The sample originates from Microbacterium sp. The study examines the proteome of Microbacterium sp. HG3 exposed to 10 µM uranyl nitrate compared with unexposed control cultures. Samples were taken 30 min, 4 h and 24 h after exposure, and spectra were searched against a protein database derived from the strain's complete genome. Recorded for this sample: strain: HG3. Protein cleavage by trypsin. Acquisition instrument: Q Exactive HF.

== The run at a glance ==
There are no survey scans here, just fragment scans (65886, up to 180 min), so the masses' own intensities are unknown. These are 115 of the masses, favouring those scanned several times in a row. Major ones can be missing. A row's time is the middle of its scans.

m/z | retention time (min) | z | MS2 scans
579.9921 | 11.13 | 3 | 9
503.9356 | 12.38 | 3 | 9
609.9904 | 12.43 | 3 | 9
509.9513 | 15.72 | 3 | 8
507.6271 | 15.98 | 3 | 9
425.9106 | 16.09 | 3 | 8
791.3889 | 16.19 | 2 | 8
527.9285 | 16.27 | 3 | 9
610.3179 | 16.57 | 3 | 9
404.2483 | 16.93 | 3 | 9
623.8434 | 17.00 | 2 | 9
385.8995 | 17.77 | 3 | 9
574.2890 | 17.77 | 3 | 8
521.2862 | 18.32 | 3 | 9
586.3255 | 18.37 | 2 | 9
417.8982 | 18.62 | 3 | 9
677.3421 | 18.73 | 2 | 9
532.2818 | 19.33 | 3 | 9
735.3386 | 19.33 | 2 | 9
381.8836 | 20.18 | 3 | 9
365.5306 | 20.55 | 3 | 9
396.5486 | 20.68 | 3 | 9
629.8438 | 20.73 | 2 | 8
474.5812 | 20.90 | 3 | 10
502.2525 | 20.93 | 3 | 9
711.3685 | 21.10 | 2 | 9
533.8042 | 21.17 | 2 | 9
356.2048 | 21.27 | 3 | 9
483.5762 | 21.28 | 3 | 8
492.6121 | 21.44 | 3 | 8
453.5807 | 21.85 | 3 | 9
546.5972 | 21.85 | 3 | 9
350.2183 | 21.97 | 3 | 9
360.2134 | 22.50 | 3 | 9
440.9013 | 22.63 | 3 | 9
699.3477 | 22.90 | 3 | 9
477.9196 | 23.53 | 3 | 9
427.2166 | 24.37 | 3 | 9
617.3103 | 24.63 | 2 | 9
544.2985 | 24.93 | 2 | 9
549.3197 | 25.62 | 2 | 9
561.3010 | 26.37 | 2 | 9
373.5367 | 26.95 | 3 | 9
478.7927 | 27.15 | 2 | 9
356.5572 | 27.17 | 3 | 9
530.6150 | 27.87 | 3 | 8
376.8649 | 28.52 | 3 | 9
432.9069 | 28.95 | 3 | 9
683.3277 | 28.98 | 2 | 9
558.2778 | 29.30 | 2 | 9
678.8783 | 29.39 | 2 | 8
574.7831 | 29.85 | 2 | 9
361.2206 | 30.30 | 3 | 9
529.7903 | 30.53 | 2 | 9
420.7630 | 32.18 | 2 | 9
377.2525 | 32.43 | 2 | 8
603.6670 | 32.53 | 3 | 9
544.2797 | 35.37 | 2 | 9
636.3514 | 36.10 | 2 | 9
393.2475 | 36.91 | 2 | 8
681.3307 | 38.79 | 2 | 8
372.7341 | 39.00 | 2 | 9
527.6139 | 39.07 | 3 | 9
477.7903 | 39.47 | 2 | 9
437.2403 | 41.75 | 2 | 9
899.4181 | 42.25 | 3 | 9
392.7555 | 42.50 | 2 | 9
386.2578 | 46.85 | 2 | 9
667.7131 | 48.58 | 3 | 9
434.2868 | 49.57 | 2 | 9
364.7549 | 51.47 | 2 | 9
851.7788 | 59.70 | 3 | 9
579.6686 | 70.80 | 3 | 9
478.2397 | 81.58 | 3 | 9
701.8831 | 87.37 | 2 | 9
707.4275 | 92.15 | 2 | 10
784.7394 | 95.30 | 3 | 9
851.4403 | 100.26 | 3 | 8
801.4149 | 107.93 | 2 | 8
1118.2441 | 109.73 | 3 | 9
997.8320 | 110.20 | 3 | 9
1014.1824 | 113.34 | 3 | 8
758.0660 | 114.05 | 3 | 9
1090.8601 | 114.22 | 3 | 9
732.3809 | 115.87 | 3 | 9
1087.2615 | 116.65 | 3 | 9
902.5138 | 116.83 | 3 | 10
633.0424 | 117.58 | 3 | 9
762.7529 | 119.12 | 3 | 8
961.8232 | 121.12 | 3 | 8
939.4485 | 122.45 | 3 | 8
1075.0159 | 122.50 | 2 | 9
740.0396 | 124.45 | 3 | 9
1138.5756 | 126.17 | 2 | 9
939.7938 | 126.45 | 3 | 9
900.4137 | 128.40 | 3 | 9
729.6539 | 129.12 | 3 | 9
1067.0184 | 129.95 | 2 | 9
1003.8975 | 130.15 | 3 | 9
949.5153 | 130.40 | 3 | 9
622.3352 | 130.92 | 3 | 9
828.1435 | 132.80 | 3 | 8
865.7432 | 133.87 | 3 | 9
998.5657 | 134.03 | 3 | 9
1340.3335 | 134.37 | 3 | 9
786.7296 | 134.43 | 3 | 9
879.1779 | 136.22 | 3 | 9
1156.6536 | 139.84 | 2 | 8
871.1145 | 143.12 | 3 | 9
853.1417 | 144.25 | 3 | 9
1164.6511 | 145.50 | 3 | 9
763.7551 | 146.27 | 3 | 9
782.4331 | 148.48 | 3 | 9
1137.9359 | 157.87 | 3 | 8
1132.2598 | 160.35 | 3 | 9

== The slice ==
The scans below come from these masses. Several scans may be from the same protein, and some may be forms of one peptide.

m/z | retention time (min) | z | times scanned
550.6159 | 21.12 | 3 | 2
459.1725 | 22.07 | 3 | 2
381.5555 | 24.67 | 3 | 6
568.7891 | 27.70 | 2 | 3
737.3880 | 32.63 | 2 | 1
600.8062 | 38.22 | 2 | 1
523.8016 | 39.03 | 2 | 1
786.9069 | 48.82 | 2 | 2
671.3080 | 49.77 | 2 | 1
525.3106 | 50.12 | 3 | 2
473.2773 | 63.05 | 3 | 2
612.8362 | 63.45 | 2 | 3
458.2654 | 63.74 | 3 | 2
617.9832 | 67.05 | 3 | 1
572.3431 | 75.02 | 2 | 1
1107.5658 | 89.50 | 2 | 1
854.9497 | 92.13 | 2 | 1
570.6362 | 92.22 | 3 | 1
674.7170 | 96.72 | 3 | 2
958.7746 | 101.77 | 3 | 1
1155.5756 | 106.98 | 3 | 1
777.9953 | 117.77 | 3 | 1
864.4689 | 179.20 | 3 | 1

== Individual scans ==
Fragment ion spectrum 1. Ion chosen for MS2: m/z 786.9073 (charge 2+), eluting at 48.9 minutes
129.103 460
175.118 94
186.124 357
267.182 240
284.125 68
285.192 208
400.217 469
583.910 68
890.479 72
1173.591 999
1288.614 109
Best match: GKVDPGEMLAETAVR (highly likely, 90%)
Protein: NUDIX hydrolase (NMQ05_13755, A0ACD4B481, Microbacterium maritypicum)
Fragment annotation: 175.118 [y1], 890.479 [y8], 1173.591 [y11], 1288.614 [y12], 186.124 [b2], 285.192 [b3], 400.217 [b4], 267.182 [b3-H2O], 284.125 [PGE internal]

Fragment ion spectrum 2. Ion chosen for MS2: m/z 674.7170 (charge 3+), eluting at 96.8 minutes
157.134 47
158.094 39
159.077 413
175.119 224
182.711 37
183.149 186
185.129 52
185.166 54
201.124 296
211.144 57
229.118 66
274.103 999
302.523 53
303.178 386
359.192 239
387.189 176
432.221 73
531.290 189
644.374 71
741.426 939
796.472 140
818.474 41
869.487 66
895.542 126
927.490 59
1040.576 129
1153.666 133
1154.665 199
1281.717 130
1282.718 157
Best match: SADIVGIRDLLQPLVEQR (almost certain, 99%)
Protein: Amino-acid N-acetyltransferase (NMQ05_15685, A0ACD4B4W9, Microbacterium maritypicum)
Fragment annotation: 175.119 [y1], 303.178 [y2], 432.221 [y3], 531.290 [y4], 644.374 [y5], 741.426 [y6], 869.487 [y7], 159.077 [b2], 274.103 [b3], 387.189 [b4], 927.490 [b9], 1040.576 [b10], 1153.666 [b11], 1281.717 [b12], 158.094 [y1-NH3], 359.192 [a4], 183.149 [PL-CO internal], 201.124 [DI-CO internal], 211.144 [PL internal], 229.118 [DI internal], 1282.718 [b12 M+1]

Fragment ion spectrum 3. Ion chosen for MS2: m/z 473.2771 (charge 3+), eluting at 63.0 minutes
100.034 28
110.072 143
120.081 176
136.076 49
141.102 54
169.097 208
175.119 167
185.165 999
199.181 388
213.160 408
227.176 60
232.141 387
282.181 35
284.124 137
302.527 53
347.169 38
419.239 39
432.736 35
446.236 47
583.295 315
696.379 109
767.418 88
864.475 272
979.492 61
Best match: LVLIDPAIHVDGR (almost certain, 99%)
Protein: AB hydrolase-1 domain-containing protein (MLI01_06270, A0A4Y4B4W1, Microbacterium maritypicum)
Fragment annotation: 175.119 [y1], 232.141 [y2], 347.169 [y3], 446.236 [y4], 583.295 [y5], 696.379 [y6], 767.418 [y7], 864.475 [y8], 432.736 [y8++], 979.492 [y9], 213.160 [b2], 185.165 [a2], 141.102 [PA-CO internal], 169.097 [PA internal], 199.181 [LI-CO internal], 227.176 [LI internal], 282.181 [PAI internal], 284.124 [DPA internal], 419.239 [PAIH internal], 110.072 [Imm-H]

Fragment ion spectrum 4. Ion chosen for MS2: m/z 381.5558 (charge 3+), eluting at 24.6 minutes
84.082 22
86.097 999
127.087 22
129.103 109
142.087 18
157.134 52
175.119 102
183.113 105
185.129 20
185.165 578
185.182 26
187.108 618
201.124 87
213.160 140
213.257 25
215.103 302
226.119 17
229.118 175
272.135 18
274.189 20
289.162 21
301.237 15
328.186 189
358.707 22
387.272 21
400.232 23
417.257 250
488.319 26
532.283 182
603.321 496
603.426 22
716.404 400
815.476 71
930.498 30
Best match: VLDVLADKNR (almost certain, 99%)
Fragment annotation: 175.119 [y1], 289.162 [y2], 417.257 [y3], 532.283 [y4], 603.321 [y5], 716.404 [y6], 358.707 [y6++], 815.476 [y7], 930.498 [y8], 213.160 [b2], 328.186 [b3], 272.135 [y2-NH3], 400.232 [y3-NH3], 185.165 [a2], 157.134 [LA-CO internal], 185.129 [LA internal], 187.108 [DV-CO internal], 201.124 [LD-CO internal], 215.103 [DV internal], 229.118 [LD internal], 84.082 [Imm-K-NH3], 86.097 [Imm-L/I]

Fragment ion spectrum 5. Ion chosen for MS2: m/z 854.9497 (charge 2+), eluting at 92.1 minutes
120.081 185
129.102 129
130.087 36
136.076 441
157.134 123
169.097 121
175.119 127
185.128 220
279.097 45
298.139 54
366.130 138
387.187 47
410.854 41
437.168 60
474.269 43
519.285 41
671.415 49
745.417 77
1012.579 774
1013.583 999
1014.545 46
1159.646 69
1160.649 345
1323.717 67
Best match: LASDYFPAVALSVAER (highly likely, 90%)
Fragment annotation: 175.119 [y1], 474.269 [y4], 745.417 [y7], 1012.579 [y10], 1159.646 [y11], 185.128 [b2], 387.187 [b4], 157.134 [a2], 169.097 [PA internal], 279.097 [DY internal], 366.130 [SDY internal], 437.168 [ASDY internal], 120.081 [Imm-F], 136.076 [Imm-Y]

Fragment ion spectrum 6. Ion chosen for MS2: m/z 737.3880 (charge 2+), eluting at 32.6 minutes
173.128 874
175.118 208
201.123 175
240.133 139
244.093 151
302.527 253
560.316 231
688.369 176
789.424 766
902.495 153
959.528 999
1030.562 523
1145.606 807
Best match: SLQDAGLTQTNVAR (almost certain, 99%)
Protein: ABC transporter substrate-binding protein (PWF71_05355, A0AAJ5VD50, Microbacterium maritypicum)
Fragment annotation: 175.118 [y1], 560.316 [y5], 688.369 [y6], 789.424 [y7], 902.495 [y8], 959.528 [y9], 1030.562 [y10], 1145.606 [y11], 201.123 [b2], 173.128 [a2], 244.093 [QD internal]

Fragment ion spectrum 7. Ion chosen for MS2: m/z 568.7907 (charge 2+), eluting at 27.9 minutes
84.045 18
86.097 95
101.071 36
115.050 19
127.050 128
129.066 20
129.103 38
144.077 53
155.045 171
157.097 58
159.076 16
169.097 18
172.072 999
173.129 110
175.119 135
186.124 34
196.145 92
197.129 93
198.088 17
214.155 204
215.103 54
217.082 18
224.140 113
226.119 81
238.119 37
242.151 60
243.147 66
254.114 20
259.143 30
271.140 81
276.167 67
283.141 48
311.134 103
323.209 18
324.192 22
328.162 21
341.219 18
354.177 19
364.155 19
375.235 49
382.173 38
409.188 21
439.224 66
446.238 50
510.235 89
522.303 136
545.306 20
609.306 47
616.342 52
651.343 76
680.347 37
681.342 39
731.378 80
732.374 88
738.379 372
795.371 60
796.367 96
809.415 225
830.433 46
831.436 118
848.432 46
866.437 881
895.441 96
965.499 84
Best match: GNVGASEFVTR (almost certain, 99%)
Fragment annotation: 175.119 [y1], 276.167 [y2], 375.235 [y3], 522.303 [y4], 651.343 [y5], 738.379 [y6], 809.415 [y7], 866.437 [y8], 965.499 [y9], 172.072 [b2], 271.140 [b3], 328.162 [b4], 259.143 [y2-NH3], 848.432 [y8-H2O], 155.045 [b2-NH3], 254.114 [b3-NH3], 311.134 [b4-NH3], 382.173 [b5-NH3], 144.077 [a2], 243.147 [a3], 101.071 [GA-CO internal], 129.066 [GA internal], 129.103 [VG-CO internal], 157.097 [VG internal], 159.076 [AS internal], 217.082 [SE internal], 84.045 [Imm-E-H2O]
Likely also present: QLVDAVTSM(+15.99)R, 2+, precursor 568.29. Ions: 242.151 [b2], 341.219 [b3], 409.188 [y3], 510.235 [y4], 609.306 [y5], 795.371 [y7]

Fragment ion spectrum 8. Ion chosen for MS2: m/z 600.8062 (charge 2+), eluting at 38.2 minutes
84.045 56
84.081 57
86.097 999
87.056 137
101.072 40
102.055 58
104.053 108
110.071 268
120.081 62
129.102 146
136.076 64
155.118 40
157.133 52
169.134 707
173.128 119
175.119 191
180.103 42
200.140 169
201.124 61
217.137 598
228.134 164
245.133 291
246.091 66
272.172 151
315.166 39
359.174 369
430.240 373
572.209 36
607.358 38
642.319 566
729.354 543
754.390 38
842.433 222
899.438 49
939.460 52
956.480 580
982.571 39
Best match: LMNLSPDTGPR (almost certain, 99%)
Protein: Uncharacterized protein (MLI01_31650, A0A4Y4BCW4, Microbacterium maritypicum)
Fragment annotation: 175.119 [y1], 272.172 [y2], 430.240 [y4], 642.319 [y6], 729.354 [y7], 842.433 [y8], 956.480 [y9], 245.133 [b2], 359.174 [b3], 939.460 [y9-NH3], 217.137 [a2], 173.128 [LS-CO internal], 200.140 [NL-CO internal], 201.124 [LS internal], 228.134 [NL internal], 246.091 [MN internal], 315.166 [NLS internal], 86.097 [Imm-L/I], 87.056 [Imm-N], 104.053 [Imm-M]

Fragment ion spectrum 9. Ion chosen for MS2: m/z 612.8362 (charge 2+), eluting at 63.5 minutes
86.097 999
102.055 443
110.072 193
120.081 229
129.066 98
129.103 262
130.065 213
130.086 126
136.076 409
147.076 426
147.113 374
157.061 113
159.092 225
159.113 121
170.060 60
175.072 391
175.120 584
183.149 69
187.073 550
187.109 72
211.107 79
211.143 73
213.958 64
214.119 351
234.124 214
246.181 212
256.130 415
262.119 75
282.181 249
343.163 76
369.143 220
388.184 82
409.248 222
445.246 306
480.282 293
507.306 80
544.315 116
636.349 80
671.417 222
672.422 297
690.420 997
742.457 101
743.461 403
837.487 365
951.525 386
Best match: SSVNFPIAYVK (almost certain, 99%)
Protein: Uncharacterized protein (MLI01_31650, A0A4Y4BCW4, Microbacterium maritypicum)
Fragment annotation: 147.113 [y1], 246.181 [y2], 409.248 [y3], 480.282 [y4], 690.420 [y6], 837.487 [y7], 951.525 [y8], 175.072 [b2], 388.184 [b4], 129.103 [y1-H2O], 130.086 [y1-NH3], 157.061 [b2-H2O], 256.130 [b3-H2O], 147.076 [a2], 159.113 [SV-CO internal], 183.149 [PI-CO internal], 187.109 [SV internal], 211.143 [PI internal], 214.119 [VN internal], 234.124 [NF-CO internal], 262.119 [NF internal], 282.181 [PIA internal], 445.246 [PIAY internal], 544.315 [PIAYV internal], 86.097 [Imm-L/I], 120.081 [Imm-F], 136.076 [Imm-Y]

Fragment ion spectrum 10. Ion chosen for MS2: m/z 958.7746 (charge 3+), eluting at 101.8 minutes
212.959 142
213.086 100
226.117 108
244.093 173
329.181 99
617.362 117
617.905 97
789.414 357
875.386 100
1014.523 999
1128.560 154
Best match: DAGLDDPGFNSGSLDVWNPQGDVTIER (about even, 60%); none of these (about even, 40%)
Protein: Endo-alpha-N-acetylgalactosaminidase (F6W70_11765, A0AAD3ZXP0, Microbacterium maritypicum), if the peptide is right
Fragment annotation: 617.362 [y5], 789.414 [y7], 1014.523 [y9], 1128.560 [y10], 244.093 [b3], 213.086 [DP internal], 226.117 [PQ internal]

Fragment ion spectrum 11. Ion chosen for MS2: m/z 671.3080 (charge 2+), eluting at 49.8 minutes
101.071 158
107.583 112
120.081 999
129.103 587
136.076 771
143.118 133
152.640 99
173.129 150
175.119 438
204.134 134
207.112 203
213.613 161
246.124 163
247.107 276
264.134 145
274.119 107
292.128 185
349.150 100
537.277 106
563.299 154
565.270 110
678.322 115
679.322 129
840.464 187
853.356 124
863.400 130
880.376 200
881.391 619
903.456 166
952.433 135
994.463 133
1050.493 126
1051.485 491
Best match: QYGLSDDTWTR (almost certain, 99%)
Protein: Uncharacterized protein (MLI01_31650, A0A4Y4BCW4, Microbacterium maritypicum)
Fragment annotation: 175.119 [y1], 563.299 [y4], 678.322 [y5], 1050.493 [y9], 292.128 [b2], 349.150 [b3], 880.376 [b8], 274.119 [b2-H2O], 101.071 [a1], 264.134 [a2], 136.076 [Imm-Y]

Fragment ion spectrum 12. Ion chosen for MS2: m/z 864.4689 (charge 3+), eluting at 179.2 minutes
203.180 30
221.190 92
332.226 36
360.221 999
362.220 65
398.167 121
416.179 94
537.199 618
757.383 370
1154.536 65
Best match: no reliable match

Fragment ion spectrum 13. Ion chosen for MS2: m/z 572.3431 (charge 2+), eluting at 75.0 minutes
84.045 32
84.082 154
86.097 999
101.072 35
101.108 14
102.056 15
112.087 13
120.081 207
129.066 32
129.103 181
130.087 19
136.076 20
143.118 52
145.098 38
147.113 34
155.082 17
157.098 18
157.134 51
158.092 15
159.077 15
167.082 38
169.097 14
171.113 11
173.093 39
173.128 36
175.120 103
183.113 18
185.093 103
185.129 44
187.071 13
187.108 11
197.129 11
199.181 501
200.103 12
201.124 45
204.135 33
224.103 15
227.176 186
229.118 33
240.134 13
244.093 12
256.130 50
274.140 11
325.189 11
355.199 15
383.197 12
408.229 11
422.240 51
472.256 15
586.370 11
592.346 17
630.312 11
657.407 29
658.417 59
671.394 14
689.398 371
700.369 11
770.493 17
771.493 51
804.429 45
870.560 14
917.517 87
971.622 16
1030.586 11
Best match: LIIDPGIGFAK (more likely than not, 70%); IILDPGIGFAK (less likely, 30%)
I/L variants: identical fragment masses.
Fragment annotation for the leading candidate: 147.113 [y1], 422.240 [y4], 592.346 [y6], 689.398 [y7], 804.429 [y8], 917.517 [y9], 1030.586 [y10], 227.176 [b2], 129.103 [y1-H2O], 130.087 [y1-NH3], 201.124 [y2-NH3], 199.181 [a2], 143.118 [GI-CO internal], 155.082 [PG internal], 171.113 [GI internal], 229.118 [ID internal], 325.189 [PGIG internal], 472.256 [PGIGF internal], 84.082 [Imm-K-NH3], 86.097 [Imm-L/I], 101.108 [Imm-K], 120.081 [Imm-F]

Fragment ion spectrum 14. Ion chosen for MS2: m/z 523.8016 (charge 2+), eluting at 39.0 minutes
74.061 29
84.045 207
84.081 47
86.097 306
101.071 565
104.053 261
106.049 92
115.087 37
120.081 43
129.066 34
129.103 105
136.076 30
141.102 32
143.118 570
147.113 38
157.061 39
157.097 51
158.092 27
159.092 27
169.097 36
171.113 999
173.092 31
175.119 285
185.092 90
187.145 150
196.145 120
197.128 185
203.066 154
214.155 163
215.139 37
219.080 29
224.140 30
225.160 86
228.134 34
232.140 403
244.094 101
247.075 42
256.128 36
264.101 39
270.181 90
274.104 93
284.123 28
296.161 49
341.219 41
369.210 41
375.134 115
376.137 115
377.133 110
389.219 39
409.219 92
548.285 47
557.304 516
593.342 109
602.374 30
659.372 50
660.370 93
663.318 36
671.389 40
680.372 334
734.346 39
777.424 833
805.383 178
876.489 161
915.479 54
Best match: AVVPSAIYAR (almost certain, 99%)
Fragment annotation: 175.119 [y1], 409.219 [y3], 593.342 [y5], 680.372 [y6], 777.424 [y7], 389.219 [y7++], 876.489 [y8], 171.113 [b2], 270.181 [b3], 158.092 [y1-NH3], 143.118 [a2], 157.097 [PS-CO internal], 185.092 [PS internal], 197.128 [VP internal], 256.128 [PSA internal], 86.097 [Imm-L/I], 136.076 [Imm-Y]

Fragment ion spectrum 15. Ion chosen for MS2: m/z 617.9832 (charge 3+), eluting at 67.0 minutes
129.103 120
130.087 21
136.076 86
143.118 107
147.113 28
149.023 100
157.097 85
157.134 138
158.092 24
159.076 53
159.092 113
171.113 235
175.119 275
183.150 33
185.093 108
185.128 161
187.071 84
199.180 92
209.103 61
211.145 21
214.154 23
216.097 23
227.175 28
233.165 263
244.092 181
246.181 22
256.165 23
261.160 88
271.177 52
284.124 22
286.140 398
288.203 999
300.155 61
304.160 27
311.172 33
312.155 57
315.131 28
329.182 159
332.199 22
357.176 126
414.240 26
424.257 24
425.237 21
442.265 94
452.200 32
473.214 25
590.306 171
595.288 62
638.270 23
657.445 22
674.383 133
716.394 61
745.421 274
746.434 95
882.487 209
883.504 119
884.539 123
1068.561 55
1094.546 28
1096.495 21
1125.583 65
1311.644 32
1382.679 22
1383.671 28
Best match: LGDALADAGWHATAVDLR (almost certain, 99%)
Protein: AB hydrolase-1 domain-containing protein (MLI01_06270, A0A4Y4B4W1, Microbacterium maritypicum)
Fragment annotation: 175.119 [y1], 288.203 [y2], 674.383 [y6], 745.421 [y7], 882.487 [y8], 1068.561 [y9], 1125.583 [y10], 1311.644 [y12], 1382.679 [y13], 171.113 [b2], 286.140 [b3], 357.176 [b4], 158.092 [y1-NH3], 271.177 [y2-NH3], 329.182 [y6-NH3++], 590.306 [y11-NH3++], 143.118 [a2], 157.134 [AL-CO internal], 159.076 [DA-CO internal], 185.128 [AL internal], 187.071 [DA internal], 209.103 [HA internal], 244.092 [GDA internal], 256.165 [ALA internal], 300.155 [DAL internal], 315.131 [ADAG internal], 159.092 [Imm-W], 1383.671 [y13 M+1]

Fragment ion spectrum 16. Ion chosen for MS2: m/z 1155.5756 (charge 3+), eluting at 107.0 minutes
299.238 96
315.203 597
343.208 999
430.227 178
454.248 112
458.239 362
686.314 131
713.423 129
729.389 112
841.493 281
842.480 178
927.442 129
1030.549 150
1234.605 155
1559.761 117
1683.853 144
Best match: TTGENYDILQDTNNILVVDENASTLTAVDPAR as its M+2 isotope (about even, 40%); TTGENYDILQDTNNILVVDEN(+0.98)ASTLTAVDPAR as its M+1 isotope (less likely, 10%); none of these (about even, 50%)
The 1 Da shift has two readings: isotope or deamidation.
Fragment annotation for the leading candidate: 343.208 [y3], 458.239 [y4], 729.389 [y7], 842.480 [y8], 1030.549 [y10]

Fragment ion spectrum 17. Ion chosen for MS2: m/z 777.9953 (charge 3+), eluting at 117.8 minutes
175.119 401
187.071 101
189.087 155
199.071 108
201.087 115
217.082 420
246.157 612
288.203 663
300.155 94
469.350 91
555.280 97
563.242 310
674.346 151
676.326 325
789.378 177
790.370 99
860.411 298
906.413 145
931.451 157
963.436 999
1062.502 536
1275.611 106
Best match: no peptide assigned
Several fragments fit a peptide of similar m/z: SEVGSLALDLAGGVVGETLSDDAR, 3+, precursor 777.72. Ions: 175.119 [y1], 217.082 [b2], 246.157 [y2], 563.242 [y5], 676.326 [y6], 906.413 [y8], 963.436 [y9], 1062.502 [y10], 1275.611 [y13]

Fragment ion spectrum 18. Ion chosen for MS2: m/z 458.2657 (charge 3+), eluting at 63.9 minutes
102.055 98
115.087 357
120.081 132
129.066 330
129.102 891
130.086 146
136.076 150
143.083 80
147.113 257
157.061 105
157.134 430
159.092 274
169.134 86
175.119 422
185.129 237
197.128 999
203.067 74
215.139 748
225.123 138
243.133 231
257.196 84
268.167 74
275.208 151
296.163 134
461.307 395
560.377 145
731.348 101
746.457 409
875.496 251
Best match: EIAALEWVSVKK (almost certain, 99%)
Protein: NUDIX hydrolase (NMQ05_13755, A0ACD4B481, Microbacterium maritypicum)
Fragment annotation: 147.113 [y1], 275.208 [y2], 461.307 [y4], 560.377 [y5], 746.457 [y6], 875.496 [y7], 243.133 [b2], 129.102 [y1-H2O], 130.086 [y1-NH3], 257.196 [y2-H2O], 225.123 [b2-H2O], 296.163 [b3-H2O], 102.055 [a1], 215.139 [a2], 115.087 [AA-CO internal], 143.083 [AA internal], 157.134 [IA-CO internal], 185.129 [IA internal], 159.092 [Imm-W]

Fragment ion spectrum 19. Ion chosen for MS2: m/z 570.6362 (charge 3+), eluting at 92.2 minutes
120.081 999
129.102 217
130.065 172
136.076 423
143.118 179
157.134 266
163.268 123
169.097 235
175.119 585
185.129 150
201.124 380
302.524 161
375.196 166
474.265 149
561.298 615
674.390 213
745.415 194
Best match: LASDYFPAVALSVAER as its M+1 isotope (highly likely, 90%)
Fragment annotation: 175.119 [y1], 375.196 [y3], 474.265 [y4], 561.298 [y5], 674.390 [y6], 745.415 [y7], 185.129 [b2], 157.134 [a2], 169.097 [PA internal], 201.124 [LS internal], 120.081 [Imm-F], 136.076 [Imm-Y]

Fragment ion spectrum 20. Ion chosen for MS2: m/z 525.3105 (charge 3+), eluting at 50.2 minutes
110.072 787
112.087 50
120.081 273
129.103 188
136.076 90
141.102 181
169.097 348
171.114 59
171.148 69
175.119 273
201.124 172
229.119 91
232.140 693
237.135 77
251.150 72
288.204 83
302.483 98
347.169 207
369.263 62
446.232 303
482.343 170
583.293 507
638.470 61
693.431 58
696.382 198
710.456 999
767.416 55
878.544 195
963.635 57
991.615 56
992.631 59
Compared with scan 3, the neutral mass is about 156.10 Da heavier. The peaks in common include that scan's y1, y2, y3, y4, y5, y6 and y7. Shifted by that mass: that scan's b2 to 369.263 (b3 here).
Best match: RLVLIDPAIHVDGR (almost certain, 99%)
Protein: AB hydrolase-1 domain-containing protein (MLI01_06270, A0A4Y4B4W1, Microbacterium maritypicum)
Fragment annotation: 175.119 [y1], 232.140 [y2], 347.169 [y3], 446.232 [y4], 583.293 [y5], 696.382 [y6], 767.416 [y7], 369.263 [b3], 482.343 [b4], 710.456 [b6], 878.544 [b8], 991.615 [b9], 693.431 [b6-NH3], 963.635 [a9], 141.102 [PA-CO internal], 169.097 [PA internal], 201.124 [ID-CO internal], 229.119 [ID internal], 237.135 [HV internal], 251.150 [IH internal], 110.072 [Imm-H], 112.087 [Imm-R-NH3]

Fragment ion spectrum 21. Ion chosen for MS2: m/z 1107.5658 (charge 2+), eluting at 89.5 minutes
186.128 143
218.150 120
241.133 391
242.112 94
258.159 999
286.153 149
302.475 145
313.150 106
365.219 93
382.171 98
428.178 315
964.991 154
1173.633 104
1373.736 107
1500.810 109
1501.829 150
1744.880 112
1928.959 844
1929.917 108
Best match: WVPSGADQ(+0.98)SLYLRPFMFAK (less likely, 35%); WVPSGADQSLYLRPFMFAK as its M+1 isotope (less likely, 20%); none of these (about even, 45%)
The 1 Da shift has two readings: isotope or deamidation.
Fragment annotation for the leading candidate: 218.150 [y2], 365.219 [y3], 1744.880 [y15], 1928.959 [y17], 964.991 [y17++], 286.153 [b2], 258.159 [a2], 242.112 [PSG internal], 313.150 [PSGA internal], 428.178 [PSGAD internal]

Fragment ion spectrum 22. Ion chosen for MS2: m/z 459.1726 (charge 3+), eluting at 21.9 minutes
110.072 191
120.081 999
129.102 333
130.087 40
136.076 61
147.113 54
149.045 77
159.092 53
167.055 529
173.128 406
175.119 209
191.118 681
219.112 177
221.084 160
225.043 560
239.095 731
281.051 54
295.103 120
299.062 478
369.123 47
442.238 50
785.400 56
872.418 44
Best match: not identified

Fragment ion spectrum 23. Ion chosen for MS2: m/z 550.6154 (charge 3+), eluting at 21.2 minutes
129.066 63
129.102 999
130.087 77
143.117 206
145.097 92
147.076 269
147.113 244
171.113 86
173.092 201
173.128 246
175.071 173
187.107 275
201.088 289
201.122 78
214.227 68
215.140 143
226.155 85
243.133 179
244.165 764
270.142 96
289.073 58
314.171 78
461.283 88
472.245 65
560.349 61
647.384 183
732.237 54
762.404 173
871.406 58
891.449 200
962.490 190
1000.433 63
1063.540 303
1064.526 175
Best match: SSIEAVTAEDSVSARK (almost certain, 99%)
Fragment annotation: 147.113 [y1], 461.283 [y4], 560.349 [y5], 647.384 [y6], 762.404 [y7], 891.449 [y8], 962.490 [y9], 1063.540 [y10], 175.071 [b2], 129.102 [y1-H2O], 130.087 [y1-NH3], 270.142 [b3-H2O], 147.076 [a2], 314.171 [IEA internal]

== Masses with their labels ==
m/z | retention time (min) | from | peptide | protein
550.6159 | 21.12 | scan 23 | SSIEAVTAEDSVSARK | -
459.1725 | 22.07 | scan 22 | unknown | -
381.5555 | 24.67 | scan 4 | VLDVLADKNR | -
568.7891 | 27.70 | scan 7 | GNVGASEFVTR | -
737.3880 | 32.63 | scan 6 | SLQDAGLTQTNVAR | ABC transporter substrate-binding protein (A0AAJ5VD50)
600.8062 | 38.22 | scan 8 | LMNLSPDTGPR | Uncharacterized protein (A0A4Y4BCW4)
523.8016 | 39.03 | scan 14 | AVVPSAIYAR | -
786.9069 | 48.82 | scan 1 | GKVDPGEMLAETAVR | NUDIX hydrolase (A0ACD4B481)
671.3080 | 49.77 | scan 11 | QYGLSDDTWTR | Uncharacterized protein (A0A4Y4BCW4)
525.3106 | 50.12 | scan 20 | RLVLIDPAIHVDGR | AB hydrolase-1 domain-containing protein (A0A4Y4B4W1)
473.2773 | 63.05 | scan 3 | LVLIDPAIHVDGR | AB hydrolase-1 domain-containing protein (A0A4Y4B4W1)
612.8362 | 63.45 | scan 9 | SSVNFPIAYVK | Uncharacterized protein (A0A4Y4BCW4)
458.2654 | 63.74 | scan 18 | EIAALEWVSVKK | NUDIX hydrolase (A0ACD4B481)
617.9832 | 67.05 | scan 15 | LGDALADAGWHATAVDLR | AB hydrolase-1 domain-containing protein (A0A4Y4B4W1)
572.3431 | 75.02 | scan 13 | LIIDPGIGFAK (I or L uncertain) | -
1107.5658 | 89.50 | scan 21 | WVPSGADQ(+0.98)SLYLRPFMFAK (only a guess) | -
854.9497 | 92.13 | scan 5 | LASDYFPAVALSVAER | -
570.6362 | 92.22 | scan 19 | LASDYFPAVALSVAER as its M+1 isotope | -
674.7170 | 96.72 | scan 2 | SADIVGIRDLLQPLVEQR | Amino-acid N-acetyltransferase (A0ACD4B4W9)
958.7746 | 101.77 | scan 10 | DAGLDDPGFNSGSLDVWNPQGDVTIER (uncertain) | Endo-alpha-N-acetylgalactosaminidase (A0AAD3ZXP0), if the peptide is right
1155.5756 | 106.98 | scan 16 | TTGENYDILQDTNNILVVDENASTLTAVDPAR as its M+2 isotope (only a guess) | -
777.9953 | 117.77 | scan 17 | unknown | -
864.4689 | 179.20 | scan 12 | unknown | -

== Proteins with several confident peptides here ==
- Scans 1 and 18: 2 peptides of NUDIX hydrolase (NMQ05_13755, A0ACD4B481, Microbacterium maritypicum). These scans cover residues 56-70 and 123-134 of its 329 residues.
- Scans 3, 15 and 20: 3 peptides of AB hydrolase-1 domain-containing protein (MLI01_06270, A0A4Y4B4W1, Microbacterium maritypicum). These scans cover residues 4-21 and 78-91 of its 219 residues.
- Scans 8, 9 and 11: 3 peptides of Uncharacterized protein (MLI01_31650, A0A4Y4BCW4, Microbacterium maritypicum). These scans cover residues 44-54, 101-111 and 206-216 of its 262 residues.